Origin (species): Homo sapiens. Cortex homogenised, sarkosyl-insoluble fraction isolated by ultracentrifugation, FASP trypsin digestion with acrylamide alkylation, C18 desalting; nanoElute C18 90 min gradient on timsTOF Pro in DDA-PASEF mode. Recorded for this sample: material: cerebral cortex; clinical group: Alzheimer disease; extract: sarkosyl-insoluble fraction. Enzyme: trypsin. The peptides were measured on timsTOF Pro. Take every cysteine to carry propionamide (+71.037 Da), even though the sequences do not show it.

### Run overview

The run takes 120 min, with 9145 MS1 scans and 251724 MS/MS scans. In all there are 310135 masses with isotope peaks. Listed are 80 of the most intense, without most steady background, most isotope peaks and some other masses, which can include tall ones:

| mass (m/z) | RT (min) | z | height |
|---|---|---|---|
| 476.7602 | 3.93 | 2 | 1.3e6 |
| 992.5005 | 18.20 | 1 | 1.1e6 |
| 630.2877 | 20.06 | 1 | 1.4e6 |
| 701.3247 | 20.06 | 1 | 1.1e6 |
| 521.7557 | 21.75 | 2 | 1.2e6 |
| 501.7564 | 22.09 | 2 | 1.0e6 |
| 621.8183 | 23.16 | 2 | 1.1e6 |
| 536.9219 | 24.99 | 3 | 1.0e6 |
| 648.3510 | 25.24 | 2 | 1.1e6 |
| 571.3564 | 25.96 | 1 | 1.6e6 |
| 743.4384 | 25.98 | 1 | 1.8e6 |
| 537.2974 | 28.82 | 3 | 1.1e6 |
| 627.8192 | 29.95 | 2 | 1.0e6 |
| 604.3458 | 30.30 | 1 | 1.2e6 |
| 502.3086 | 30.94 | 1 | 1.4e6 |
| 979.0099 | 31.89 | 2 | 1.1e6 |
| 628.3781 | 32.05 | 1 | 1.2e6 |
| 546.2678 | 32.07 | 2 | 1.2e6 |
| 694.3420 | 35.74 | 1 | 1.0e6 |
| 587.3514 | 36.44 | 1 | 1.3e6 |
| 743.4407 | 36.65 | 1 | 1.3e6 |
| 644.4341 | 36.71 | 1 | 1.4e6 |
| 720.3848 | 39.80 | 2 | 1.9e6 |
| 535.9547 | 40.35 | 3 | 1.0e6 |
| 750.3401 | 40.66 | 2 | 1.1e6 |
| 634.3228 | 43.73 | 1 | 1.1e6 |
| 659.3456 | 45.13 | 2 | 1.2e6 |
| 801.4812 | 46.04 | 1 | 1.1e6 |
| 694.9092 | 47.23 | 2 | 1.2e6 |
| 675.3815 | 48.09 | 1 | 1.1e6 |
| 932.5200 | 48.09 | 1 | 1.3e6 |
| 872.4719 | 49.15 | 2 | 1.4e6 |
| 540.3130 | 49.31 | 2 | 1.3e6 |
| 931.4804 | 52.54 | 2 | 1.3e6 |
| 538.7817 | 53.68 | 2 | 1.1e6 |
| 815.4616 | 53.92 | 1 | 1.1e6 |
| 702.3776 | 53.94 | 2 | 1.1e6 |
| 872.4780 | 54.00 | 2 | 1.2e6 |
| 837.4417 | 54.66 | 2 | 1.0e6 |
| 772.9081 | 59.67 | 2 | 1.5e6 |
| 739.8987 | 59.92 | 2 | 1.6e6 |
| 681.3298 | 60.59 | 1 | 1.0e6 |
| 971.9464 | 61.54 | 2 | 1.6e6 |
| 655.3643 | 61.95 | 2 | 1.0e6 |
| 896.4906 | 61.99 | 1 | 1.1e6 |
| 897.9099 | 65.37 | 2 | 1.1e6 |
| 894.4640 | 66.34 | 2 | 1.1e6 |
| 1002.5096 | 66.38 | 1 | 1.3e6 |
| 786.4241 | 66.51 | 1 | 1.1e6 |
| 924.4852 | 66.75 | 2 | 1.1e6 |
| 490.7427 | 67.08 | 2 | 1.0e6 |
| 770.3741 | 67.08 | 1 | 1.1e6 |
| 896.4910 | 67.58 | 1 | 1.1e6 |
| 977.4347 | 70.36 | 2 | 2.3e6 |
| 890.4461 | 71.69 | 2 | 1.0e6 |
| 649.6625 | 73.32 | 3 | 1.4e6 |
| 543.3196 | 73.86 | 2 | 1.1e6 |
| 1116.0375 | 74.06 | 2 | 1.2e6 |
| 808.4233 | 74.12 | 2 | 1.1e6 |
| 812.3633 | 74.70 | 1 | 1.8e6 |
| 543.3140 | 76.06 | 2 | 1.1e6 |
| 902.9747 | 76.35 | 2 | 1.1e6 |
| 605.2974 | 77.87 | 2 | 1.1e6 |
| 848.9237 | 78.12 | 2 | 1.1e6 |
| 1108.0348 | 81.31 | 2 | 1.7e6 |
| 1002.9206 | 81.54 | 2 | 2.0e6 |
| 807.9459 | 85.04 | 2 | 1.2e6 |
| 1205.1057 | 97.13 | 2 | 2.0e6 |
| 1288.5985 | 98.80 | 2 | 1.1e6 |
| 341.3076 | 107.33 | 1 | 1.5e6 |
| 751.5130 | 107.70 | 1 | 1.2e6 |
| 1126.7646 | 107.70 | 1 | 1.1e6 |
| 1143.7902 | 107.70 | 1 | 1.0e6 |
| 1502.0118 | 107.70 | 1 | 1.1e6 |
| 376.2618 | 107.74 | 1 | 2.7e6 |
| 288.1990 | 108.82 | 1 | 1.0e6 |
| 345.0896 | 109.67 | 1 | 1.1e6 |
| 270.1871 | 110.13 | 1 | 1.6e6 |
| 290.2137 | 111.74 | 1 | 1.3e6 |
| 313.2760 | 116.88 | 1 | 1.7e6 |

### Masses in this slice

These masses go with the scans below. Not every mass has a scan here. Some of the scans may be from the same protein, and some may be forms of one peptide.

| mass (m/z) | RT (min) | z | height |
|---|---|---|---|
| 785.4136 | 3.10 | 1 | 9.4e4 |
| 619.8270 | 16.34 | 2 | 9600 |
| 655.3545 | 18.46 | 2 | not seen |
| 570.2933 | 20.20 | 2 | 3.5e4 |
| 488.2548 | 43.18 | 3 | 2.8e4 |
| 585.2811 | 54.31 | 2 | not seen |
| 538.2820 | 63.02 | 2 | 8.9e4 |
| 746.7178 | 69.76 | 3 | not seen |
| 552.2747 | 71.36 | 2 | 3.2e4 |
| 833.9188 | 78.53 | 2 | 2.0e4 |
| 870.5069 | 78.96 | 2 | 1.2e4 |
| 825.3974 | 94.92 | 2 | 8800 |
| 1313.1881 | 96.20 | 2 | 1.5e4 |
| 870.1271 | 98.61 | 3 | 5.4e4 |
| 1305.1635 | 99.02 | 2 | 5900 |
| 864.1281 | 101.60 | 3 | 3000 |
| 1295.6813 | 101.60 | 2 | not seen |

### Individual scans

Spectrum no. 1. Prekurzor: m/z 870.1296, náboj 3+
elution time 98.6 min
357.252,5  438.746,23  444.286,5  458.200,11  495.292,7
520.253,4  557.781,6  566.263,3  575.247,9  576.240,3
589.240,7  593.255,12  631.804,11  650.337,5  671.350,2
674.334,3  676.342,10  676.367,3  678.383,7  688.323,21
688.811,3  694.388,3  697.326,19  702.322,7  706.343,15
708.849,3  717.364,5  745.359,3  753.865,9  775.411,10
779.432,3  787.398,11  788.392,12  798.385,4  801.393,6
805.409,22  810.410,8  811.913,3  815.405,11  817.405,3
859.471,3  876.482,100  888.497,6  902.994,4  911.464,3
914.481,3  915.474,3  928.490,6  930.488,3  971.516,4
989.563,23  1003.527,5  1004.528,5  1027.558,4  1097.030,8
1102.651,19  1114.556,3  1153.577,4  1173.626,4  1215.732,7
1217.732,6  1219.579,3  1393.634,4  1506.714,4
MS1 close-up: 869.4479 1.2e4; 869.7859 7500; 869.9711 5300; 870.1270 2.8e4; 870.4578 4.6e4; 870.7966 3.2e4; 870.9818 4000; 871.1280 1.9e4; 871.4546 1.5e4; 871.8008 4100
Likeliest peptide: ESVNYLVSQQNMLLIPTSFSPLK
Posterior probability: 0.99
Fragment annotation:
876.482,y8
438.746,y8++
989.563,y9
805.409,b7
688.323,b6-H2O
1102.651,y10
706.343,b6
593.255,b5
788.392,b7-NH3
787.398,b7-H2O
458.200,int SQQN
575.247,b5-H2O
678.383,y6
1215.732,y11
495.292,y9++
357.252,y3
444.286,y4
1393.634,b12
1506.714,b13
779.432,y7
859.471,y8-NH3
576.240,b5-NH3

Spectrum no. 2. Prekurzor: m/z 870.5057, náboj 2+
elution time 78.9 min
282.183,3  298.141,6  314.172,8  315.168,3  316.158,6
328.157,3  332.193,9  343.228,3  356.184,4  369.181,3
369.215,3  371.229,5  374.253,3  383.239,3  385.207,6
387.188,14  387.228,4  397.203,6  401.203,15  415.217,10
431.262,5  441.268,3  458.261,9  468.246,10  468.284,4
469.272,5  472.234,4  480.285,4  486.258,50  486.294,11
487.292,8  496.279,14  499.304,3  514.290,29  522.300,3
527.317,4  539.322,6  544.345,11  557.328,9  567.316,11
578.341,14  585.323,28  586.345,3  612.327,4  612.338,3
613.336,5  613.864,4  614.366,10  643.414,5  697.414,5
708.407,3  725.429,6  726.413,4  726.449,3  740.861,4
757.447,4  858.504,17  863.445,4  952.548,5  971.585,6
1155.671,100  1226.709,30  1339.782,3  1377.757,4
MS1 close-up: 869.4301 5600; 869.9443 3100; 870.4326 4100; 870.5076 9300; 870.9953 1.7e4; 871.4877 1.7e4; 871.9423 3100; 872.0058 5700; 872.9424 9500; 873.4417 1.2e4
Likeliest peptide: VVDSLAPSITNVLVQGK
Posterior probability: 0.99
Fragment annotation:
1155.671,y11
1226.709,y12
514.290,b5
585.323,b6
858.504,y8
401.203,b4
496.279,b5-H2O
578.341,y11++
387.188,int DSLA
567.316,b6-H2O
486.294,y9++
544.345,y5
415.217,int VDSL
332.193,y3
557.328,a6
314.172,b3
971.585,y9
431.262,y4
643.414,y6
613.864,y12++
527.317,y5-NH3
315.168,y3-NH3
282.183,int LAP
612.338,int PSITNV
369.215,int SLAP
1339.782,y13

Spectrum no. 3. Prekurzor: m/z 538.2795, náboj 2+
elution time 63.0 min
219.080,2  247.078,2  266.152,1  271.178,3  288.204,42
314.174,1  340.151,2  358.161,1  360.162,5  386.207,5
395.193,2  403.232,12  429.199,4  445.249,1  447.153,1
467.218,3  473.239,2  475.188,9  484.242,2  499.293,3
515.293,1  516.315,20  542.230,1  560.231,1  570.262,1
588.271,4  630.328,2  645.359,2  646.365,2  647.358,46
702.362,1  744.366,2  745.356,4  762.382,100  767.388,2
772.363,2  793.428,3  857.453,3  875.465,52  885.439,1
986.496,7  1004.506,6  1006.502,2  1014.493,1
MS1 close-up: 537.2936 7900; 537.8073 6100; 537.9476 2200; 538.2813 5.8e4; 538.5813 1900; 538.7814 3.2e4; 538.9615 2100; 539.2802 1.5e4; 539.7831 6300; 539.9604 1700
Likeliest peptide: AEIDMLDIR
Posterior probability: 0.99
Fragment annotation:
762.382,y6
875.465,y7
647.358,y5
288.204,y2
516.315,y4
403.232,y3
475.188,int DMLD
986.496,y8-H2O
1004.506,y8
360.162,int IDM
386.207,y3-NH3
429.199,b4
745.356,y6-NH3
857.453,y7-H2O
499.293,y4-NH3
271.178,y2-NH3
744.366,y6-H2O
630.328,y5-NH3
340.151,int EID-H2O
358.161,int EID
542.230,b5-H2O
560.231,b5
314.174,b3

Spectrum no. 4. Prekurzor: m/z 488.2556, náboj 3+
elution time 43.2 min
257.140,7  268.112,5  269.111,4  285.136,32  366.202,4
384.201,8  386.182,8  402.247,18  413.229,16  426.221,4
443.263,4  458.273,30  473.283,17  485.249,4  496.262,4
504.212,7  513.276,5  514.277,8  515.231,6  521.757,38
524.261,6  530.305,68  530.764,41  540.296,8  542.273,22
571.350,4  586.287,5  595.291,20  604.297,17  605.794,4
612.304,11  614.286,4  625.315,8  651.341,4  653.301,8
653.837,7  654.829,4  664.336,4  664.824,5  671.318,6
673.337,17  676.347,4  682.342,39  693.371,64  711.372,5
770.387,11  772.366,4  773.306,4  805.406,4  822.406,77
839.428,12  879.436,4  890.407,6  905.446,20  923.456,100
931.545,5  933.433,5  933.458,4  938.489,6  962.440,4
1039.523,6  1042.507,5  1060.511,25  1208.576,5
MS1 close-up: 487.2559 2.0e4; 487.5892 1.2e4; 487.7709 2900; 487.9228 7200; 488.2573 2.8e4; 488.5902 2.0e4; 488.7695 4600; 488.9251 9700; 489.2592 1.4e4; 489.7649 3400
Likeliest peptide: VGVFHTEYGALNR
Posterior probability: 0.99
Fragment annotation:
923.456,y8
822.406,y7
530.305,y5
693.371,y6
530.764,y9++
682.342,y12++
521.757,y9-H2O++
285.136,int FH
1060.511,y9
905.446,y8-H2O
595.291,y10-H2O++
402.247,y3
473.283,y4
604.297,y10++
673.337,y12-H2O++
770.387,b7
540.296,b5
386.182,int FHT
384.201,int VFH
257.140,y5-NH3++
653.837,y11++
513.276,y5-NH3
1042.507,y9-H2O
933.458,b8
485.249,int VFHT
676.347,y6-NH3

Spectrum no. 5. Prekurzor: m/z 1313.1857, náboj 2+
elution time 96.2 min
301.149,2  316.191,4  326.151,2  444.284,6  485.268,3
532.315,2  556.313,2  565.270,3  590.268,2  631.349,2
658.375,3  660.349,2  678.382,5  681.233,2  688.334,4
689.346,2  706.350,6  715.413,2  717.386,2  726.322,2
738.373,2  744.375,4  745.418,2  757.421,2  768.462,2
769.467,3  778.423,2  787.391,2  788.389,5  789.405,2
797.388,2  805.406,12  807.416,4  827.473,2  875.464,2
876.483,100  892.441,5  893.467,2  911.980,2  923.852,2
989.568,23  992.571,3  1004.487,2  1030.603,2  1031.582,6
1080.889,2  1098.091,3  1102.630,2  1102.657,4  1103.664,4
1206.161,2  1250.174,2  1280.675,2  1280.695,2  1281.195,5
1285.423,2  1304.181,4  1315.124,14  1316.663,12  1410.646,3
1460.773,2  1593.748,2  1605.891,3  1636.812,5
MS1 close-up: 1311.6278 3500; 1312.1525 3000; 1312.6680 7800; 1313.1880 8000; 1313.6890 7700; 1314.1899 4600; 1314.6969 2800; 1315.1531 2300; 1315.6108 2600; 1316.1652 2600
Against scan 1, the neutral mass is about 16.99 Da heavier. Shared peaks include that scan's b6, b7, y4, y6, y8, y9 and y10. Shifted by that mass: that scan's b12 to 1410.646.
Likeliest peptide: ESVNYLVSQQN(+0.98)M(+15.99)LLIPTSFSPLK
Posterior probability: 0.50
Lower-ranked matches: ESVNYLVSQQNM(+15.99)LLIPTSFSPLK selected as M+1, 0.20; ESVNYLVSQQ(+0.98)NM(+15.99)LLIPTSFSPLK, 0.10; ESVNYLVSQ(+0.98)QNM(+15.99)LLIPTSFSPLK, 0.05
Fragment annotation under the best match:
876.483,y8
989.568,y9
805.406,b7
444.284,y4
706.350,b6
892.441,b8
788.389,b7-NH3
1636.812,b14
678.382,y6
1103.664,y10 iso1
1304.181,precursor-H2O++
688.334,b6-H2O
1102.657,y10
1410.646,b12
787.391,b7-H2O
1460.773,y13-NH3

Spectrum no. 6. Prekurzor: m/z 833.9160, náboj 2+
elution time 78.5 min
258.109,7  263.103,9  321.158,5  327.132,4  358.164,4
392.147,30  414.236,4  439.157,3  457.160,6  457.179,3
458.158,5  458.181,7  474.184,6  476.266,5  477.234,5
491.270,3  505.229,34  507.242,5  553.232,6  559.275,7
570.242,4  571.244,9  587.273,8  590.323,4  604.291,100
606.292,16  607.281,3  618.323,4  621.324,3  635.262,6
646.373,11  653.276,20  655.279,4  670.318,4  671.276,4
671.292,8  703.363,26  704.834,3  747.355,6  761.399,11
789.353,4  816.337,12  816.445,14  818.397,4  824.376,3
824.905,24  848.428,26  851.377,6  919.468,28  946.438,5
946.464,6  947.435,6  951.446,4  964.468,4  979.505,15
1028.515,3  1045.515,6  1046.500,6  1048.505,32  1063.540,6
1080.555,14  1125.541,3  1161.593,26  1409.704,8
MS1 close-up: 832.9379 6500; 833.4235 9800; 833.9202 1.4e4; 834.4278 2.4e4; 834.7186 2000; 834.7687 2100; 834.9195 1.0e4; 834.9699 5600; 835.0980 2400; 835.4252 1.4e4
Likeliest peptide: QESEITYLVPWCK
Posterior probability: 0.99
Fragment annotation:
604.291,y4
703.363,y5
824.905,precursor-H2O++
979.505,y7
1080.555,y8
816.445,y6
587.273,b5
1409.704,y11
671.292,b6-NH3
258.109,b2
559.275,a5
474.184,b4
1046.500,b9-NH3
1045.515,b9-H2O
946.464,b8-H2O
947.435,b8-NH3
1063.540,b9
457.160,b4-NH3
851.377,b7
507.242,y3
321.158,y2
964.468,b8
570.242,b5-NH3
327.132,b3-H2O
Apparently also in the isolation window: FDEILEASDGIMVAR (2+), giving b2 263.103, b3 392.147, y4 476.266, b4 505.229, y6 646.373, b6 747.355, y7 761.399, b7 818.397, y8 848.428, y9 919.468, y10 1048.505, y11 1161.593

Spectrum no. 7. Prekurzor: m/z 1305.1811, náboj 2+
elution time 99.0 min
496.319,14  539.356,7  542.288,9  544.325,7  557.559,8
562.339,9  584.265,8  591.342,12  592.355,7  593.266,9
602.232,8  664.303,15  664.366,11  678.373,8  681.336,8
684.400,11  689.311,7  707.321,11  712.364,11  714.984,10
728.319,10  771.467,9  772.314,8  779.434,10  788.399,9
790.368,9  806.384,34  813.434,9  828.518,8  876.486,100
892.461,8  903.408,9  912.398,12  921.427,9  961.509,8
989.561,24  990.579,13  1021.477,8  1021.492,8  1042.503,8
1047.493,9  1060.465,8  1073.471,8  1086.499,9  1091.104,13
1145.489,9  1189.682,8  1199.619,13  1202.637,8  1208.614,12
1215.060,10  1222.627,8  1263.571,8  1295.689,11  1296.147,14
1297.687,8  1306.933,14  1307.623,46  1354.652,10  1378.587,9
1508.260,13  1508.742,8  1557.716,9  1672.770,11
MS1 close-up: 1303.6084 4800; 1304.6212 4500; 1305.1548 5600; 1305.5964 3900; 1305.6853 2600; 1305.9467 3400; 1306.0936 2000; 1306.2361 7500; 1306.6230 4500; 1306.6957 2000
Compared with scan 1, the neutral mass is about 0.98 Da heavier. The peaks in common include scan 1's y6, y7, y8 and y9. Shifted by that mass: that scan's b6 to 707.321, b7 to 806.384.
Likeliest peptide: ESVN(+0.98)YLVSQQNMLLIPTSFSPLK
Posterior probability: 0.85
Fragment annotation:
876.486,y8
806.384,b7
989.561,y9
1296.147,precursor-H2O++
591.342,y5
707.321,b6
779.434,y7
1021.477,b9
678.373,y6
1263.571,b11
689.311,b6-H2O

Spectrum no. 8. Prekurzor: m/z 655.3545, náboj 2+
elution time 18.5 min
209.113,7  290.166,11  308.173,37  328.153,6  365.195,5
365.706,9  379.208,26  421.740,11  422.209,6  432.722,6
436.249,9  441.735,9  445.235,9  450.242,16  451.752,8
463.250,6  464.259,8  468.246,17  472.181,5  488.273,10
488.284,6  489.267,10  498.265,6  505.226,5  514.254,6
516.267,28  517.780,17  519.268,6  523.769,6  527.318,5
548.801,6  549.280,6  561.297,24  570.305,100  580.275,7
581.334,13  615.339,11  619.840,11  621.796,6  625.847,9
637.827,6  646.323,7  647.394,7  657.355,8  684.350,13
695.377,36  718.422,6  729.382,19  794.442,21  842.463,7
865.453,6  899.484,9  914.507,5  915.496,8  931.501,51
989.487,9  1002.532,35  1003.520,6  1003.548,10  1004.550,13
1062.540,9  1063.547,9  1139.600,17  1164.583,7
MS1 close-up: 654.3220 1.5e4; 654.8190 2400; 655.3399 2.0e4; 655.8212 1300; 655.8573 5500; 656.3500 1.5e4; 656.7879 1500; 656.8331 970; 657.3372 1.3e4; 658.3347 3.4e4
Likeliest peptide: AVHAHVNLGYTK
Posterior probability: 0.99
Fragment annotation:
570.305,y10++
931.501,y8
308.173,b3
695.377,y6
1002.532,y9
516.267,b5
379.208,b4
561.297,y10-H2O++
794.442,y7
729.382,b7
468.246,y4
1139.600,y10
450.242,b9++
581.334,y5
421.740,b8++
619.840,y11++
615.339,b6
290.166,b3-H2O
488.273,a5
1062.540,b10
1063.547,b10 iso1
441.735,b9-NH3++
899.484,b9
445.235,int VHAH
842.463,b8
498.265,b5-H2O
365.195,b7++

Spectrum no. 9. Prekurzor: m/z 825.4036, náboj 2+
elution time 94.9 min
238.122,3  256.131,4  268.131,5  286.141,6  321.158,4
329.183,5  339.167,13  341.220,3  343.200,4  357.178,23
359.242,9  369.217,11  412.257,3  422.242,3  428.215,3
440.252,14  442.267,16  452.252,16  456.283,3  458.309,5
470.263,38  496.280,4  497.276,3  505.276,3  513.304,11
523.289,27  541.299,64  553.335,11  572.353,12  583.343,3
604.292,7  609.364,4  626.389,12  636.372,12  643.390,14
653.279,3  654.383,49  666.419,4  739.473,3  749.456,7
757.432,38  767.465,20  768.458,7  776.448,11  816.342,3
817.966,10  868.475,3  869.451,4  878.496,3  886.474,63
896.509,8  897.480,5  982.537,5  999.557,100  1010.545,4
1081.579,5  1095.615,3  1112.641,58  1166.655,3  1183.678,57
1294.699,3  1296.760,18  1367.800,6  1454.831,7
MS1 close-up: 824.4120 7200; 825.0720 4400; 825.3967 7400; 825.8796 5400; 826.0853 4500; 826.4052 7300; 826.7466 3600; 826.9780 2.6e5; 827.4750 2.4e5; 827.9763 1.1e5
Likeliest peptide: (-17.03)-QESEITYLVPWCK
Posterior probability: 0.60
Fragment annotation:
604.292,y4
321.158,y2
653.279,b6-H2O
816.342,b7-H2O

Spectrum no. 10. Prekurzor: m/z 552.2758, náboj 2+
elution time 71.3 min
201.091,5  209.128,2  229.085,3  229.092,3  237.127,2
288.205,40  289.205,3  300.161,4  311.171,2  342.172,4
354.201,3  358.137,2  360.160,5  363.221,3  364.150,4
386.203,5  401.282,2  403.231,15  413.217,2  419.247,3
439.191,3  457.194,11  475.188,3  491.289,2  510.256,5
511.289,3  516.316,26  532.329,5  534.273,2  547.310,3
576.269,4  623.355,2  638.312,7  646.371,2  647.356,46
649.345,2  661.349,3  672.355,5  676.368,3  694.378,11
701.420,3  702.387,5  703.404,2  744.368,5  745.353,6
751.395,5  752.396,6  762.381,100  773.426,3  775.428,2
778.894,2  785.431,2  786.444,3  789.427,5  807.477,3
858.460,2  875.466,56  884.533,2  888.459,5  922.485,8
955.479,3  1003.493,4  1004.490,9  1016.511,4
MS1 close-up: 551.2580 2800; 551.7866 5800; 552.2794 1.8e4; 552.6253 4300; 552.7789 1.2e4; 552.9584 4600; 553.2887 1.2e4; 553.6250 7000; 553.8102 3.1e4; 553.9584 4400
Relative to scan 3, this peptide measures about 27.99 Da heavier. The peaks in common include that scan's y2, y3, y4, y5, y6 and y7. Moved by the same mass: scan 3's b3 to 342.172, b4 to 457.194.
Likeliest peptide: (+27.99)-AEIDMLDIR
Posterior probability: 0.85
Fragment annotation:
762.381,y6
875.466,y7
647.356,y5
288.205,y2
516.316,y4
403.231,y3
457.194,b4
745.353,y6-NH3
744.368,y6-H2O
360.160,int IDM
201.091,a2
386.203,y3-NH3
342.172,b3
475.188,int DMLD
229.085,b2

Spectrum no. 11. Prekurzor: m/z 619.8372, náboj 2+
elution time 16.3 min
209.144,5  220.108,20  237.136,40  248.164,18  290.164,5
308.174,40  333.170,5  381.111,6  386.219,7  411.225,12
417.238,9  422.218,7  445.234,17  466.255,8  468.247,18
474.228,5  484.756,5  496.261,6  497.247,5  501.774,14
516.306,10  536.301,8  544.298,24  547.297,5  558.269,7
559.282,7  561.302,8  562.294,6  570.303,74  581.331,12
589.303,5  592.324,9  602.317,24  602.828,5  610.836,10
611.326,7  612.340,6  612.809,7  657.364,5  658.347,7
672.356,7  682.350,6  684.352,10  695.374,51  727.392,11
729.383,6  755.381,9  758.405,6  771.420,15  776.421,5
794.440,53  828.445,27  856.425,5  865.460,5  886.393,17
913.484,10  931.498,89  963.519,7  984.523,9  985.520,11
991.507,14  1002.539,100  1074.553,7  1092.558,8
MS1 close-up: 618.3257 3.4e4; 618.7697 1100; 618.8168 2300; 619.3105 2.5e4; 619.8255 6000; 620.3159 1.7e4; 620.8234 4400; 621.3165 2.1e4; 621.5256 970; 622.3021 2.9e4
Against scan 8, the neutral mass is about 71.03 Da lighter. The peaks in common include scan 8's y4, y5, y6, y7, y8, y9 and y10++. Moved by the same mass: that scan's b3 to 237.136 (b2 here), b4 to 308.174 (b3 here), b5 to 445.234 (b4 here), b6 to 544.298 (b5 here), b7 to 658.347 (b6 here).
Likeliest peptide: VHAHVNLGYTK
Posterior probability: 0.99
Fragment annotation:
1002.539,y9
931.498,y8
570.303,y10++
794.440,y7
695.374,y6
308.174,b3
237.136,b2
828.445,b8
544.298,b5
248.164,y2
468.247,y4
445.234,b4
771.420,b7
991.507,b9
501.774,y9++
411.225,y3
581.331,y5
985.520,y9-NH3
913.484,y8-H2O
516.306,a5
610.836,precursor-H2O++
417.238,a4
984.523,y9-H2O
466.255,y8++
561.302,y10-H2O++
1092.558,b10
422.218,int AHVN
963.519,a9
1074.553,b10-H2O
658.347,b6
386.219,b7++
611.326,precursor-NH3++
496.261,b9++
209.144,a2
776.421,y7-H2O
290.164,b3-H2O

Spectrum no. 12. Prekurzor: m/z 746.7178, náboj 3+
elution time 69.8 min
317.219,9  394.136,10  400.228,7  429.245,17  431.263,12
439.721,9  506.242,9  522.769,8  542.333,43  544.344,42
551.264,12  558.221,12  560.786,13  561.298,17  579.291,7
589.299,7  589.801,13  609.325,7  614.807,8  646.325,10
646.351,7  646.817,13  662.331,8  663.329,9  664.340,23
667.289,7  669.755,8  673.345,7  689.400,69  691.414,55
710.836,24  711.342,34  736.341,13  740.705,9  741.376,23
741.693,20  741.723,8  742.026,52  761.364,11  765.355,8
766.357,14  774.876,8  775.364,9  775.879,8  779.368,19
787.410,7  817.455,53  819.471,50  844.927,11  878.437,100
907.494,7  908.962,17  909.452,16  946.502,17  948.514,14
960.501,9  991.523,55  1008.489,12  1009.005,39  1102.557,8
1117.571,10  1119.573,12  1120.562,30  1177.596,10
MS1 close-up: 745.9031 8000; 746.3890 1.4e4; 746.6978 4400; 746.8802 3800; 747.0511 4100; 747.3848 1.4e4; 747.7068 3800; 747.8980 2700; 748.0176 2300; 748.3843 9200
Likeliest peptide: no reliable match

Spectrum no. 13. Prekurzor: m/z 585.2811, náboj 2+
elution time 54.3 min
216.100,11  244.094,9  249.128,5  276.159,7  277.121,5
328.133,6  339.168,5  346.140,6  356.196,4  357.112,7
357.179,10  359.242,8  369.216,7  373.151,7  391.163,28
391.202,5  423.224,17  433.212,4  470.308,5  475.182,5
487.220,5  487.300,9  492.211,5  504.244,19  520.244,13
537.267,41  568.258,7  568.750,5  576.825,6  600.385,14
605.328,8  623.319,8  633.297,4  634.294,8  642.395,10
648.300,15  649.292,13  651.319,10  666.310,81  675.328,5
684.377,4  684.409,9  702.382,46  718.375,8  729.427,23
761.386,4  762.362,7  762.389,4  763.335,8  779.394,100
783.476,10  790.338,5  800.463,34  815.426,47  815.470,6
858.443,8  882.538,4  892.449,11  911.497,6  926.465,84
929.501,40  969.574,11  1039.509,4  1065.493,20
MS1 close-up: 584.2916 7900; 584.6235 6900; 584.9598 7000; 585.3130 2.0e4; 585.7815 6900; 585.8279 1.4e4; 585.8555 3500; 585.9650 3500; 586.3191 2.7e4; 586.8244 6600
Likeliest peptide: NEFLENFEK
Posterior probability: 0.99
Fragment annotation:
779.394,y6
926.465,y7
666.310,y5
537.267,y4
391.163,b3
504.244,b4
423.224,y3
648.300,y5-H2O
649.292,y5-NH3
520.244,y4-NH3
216.100,a2
357.179,int LEN
244.094,b2
762.362,y6-NH3
276.159,y2
373.151,b3-H2O
487.220,b4-NH3
339.168,int LEN-H2O
277.121,int EF
633.297,b5
761.386,y6-H2O

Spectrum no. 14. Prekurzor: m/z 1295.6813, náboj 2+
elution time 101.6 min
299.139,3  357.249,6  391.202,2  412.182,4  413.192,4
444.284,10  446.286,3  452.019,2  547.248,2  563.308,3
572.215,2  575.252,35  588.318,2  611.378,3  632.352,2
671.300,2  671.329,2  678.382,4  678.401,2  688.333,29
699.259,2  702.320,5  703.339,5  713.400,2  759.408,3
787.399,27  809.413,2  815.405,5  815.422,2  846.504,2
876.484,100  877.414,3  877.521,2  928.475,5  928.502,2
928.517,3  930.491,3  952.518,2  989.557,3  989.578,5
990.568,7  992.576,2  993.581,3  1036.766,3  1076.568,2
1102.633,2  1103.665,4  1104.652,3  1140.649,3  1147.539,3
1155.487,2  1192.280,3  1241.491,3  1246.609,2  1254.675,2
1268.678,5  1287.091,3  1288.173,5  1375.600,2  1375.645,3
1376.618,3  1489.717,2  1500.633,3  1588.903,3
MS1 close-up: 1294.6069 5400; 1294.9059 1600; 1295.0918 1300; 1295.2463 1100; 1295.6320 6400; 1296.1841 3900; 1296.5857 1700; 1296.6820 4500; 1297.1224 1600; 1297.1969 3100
Against scan 1, the neutral mass is about 18.02 Da lighter. Shared peaks include scan 1's y3, y4, y6, y8, y9 and y10. Shifted by that mass: that scan's b6 to 688.333, b7 to 787.399, b12 to 1375.645.
Likeliest peptide: (-18.01)-ESVNYLVSQQNMLLIPTSFSPLK
Posterior probability: 0.75
Fragment annotation:
876.484,y8
575.252,b5
688.333,b6
787.399,b7
444.284,y4
357.249,y3
678.382,y6
412.182,b4
989.557,y9
759.408,a7
1588.903,y14
1375.645,b12
547.248,a5
671.300,b6-NH3
1102.633,y10

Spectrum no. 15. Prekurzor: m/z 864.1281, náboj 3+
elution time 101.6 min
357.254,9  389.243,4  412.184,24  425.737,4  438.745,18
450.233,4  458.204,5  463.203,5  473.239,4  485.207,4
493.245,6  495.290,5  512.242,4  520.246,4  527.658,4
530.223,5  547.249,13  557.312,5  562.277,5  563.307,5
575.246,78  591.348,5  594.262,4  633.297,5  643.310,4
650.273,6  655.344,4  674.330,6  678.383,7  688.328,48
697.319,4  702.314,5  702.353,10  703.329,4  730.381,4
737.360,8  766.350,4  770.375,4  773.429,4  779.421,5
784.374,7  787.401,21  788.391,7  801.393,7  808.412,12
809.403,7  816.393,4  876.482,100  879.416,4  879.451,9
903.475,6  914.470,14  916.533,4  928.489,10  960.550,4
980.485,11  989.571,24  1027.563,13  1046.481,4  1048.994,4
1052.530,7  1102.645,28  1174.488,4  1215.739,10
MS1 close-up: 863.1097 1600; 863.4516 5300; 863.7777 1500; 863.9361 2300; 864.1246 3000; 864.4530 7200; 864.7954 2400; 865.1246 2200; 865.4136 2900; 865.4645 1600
Against scan 1, this peptide measures about 18.00 Da lighter. Shared peaks include that scan's y6, y7, y8, y8++, y9, y9++, y10 and y11. Moved by the same mass: scan 1's b5 to 575.246, b6 to 688.328, b7 to 787.401.
Likeliest peptide: (-18.01)-ESVNYLVSQQNMLLIPTSFSPLK
Posterior probability: 0.75
Fragment annotation:
876.482,y8
575.246,b5
688.328,b6
1102.645,y10
989.571,y9
412.184,b4
787.401,b7
438.745,y8++
547.249,a5
1215.739,y11
357.254,y3
678.383,y6
591.348,y5
495.290,y9++
779.421,y7
770.375,b7-NH3

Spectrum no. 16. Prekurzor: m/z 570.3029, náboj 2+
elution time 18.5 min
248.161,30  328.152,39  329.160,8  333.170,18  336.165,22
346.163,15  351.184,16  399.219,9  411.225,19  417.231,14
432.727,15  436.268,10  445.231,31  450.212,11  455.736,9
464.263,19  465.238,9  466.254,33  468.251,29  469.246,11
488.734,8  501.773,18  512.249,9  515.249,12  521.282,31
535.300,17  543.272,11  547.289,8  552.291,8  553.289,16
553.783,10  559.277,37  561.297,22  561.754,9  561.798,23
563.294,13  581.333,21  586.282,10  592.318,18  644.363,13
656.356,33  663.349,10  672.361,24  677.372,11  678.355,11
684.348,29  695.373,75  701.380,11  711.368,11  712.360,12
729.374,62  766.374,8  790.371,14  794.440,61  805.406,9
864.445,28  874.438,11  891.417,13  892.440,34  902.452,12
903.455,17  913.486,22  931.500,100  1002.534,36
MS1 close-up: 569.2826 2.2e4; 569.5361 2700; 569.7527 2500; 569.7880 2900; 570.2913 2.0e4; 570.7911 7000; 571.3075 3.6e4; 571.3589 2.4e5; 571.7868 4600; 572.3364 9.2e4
Compared with scan 11, this peptide measures about 99.07 Da lighter. The peaks in common include scan 11's y4, y5, y6, y7, y8, y8++, y9 and y9++. Shifted by that mass: scan 11's b4 to 346.163 (b3 here), b5 to 445.231 (b4 here), b6 to 559.277 (b5 here), b7 to 672.361 (b6 here), b8 to 729.374 (b7 here).
Likeliest peptide: HAHVNLGYTK
Posterior probability: 0.99
Fragment annotation:
931.500,y8
695.373,y6
729.374,b7
794.440,y7
328.152,b3-H2O
559.277,b5
1002.534,y9
892.440,b8
466.254,y8++
445.231,b4
248.161,y2
468.251,y4
864.445,a8
672.361,b6
561.798,precursor-H2O++ iso1
913.486,y8-H2O
561.297,precursor-H2O++
581.333,y5
411.225,y3
464.263,int HVNL
501.773,y9++
346.163,b3
644.363,a6
712.360,b7-NH3
677.372,y6-H2O
874.438,b8-H2O
711.368,b7-H2O
678.355,y6-NH3
488.734,b9-NH3++

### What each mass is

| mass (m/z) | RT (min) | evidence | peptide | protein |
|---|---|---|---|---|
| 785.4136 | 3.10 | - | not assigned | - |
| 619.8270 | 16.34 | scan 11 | VHAHVNLGYTK | NIPSNAP3A |
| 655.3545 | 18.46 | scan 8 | AVHAHVNLGYTK | NIPSNAP3A |
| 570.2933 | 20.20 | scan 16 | HAHVNLGYTK | NIPSNAP3A |
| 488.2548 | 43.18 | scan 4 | VGVFHTEYGALNR | NIPSNAP3A |
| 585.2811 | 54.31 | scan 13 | NEFLENFEK | NIPSNAP3A |
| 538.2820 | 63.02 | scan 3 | AEIDMLDIR | ANXA4 |
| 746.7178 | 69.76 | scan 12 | not assigned | - |
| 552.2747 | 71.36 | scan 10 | (+27.99)-AEIDMLDIR | ANXA4 |
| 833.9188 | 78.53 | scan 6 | QESEITYLVPWCK | NIPSNAP3A |
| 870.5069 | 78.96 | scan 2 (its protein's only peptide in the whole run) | VVDSLAPSITNVLVQGK | PHKB (rests on one peptide) |
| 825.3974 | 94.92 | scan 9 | (-17.03)-QESEITYLVPWCK (uncertain) | NIPSNAP3A, if the peptide is right |
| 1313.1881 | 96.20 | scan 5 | ESVNYLVSQQN(+0.98)M(+15.99)LLIPTSFSPLK (modification uncertain) | NIPSNAP3A |
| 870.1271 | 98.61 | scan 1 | ESVNYLVSQQNMLLIPTSFSPLK | NIPSNAP3A |
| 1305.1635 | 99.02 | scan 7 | ESVN(+0.98)YLVSQQNMLLIPTSFSPLK | NIPSNAP3A |
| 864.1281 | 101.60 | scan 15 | (-18.01)-ESVNYLVSQQNMLLIPTSFSPLK (uncertain) | NIPSNAP3A, if the peptide is right |
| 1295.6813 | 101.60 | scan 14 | (-18.01)-ESVNYLVSQQNMLLIPTSFSPLK (uncertain) | NIPSNAP3A, if the peptide is right |

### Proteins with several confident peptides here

- Scans 1, 4, 5, 6, 7, 8, 11, 13 and 16: 7 peptides of Protein NipSnap homolog 3A (NIPSNAP3A, Q9UFN0). These scans cover residues 50-58, 124-136, 168-179, 181-193 and 225-247 of its 247 residues. Scans 9, 14 and 15 may belong here too.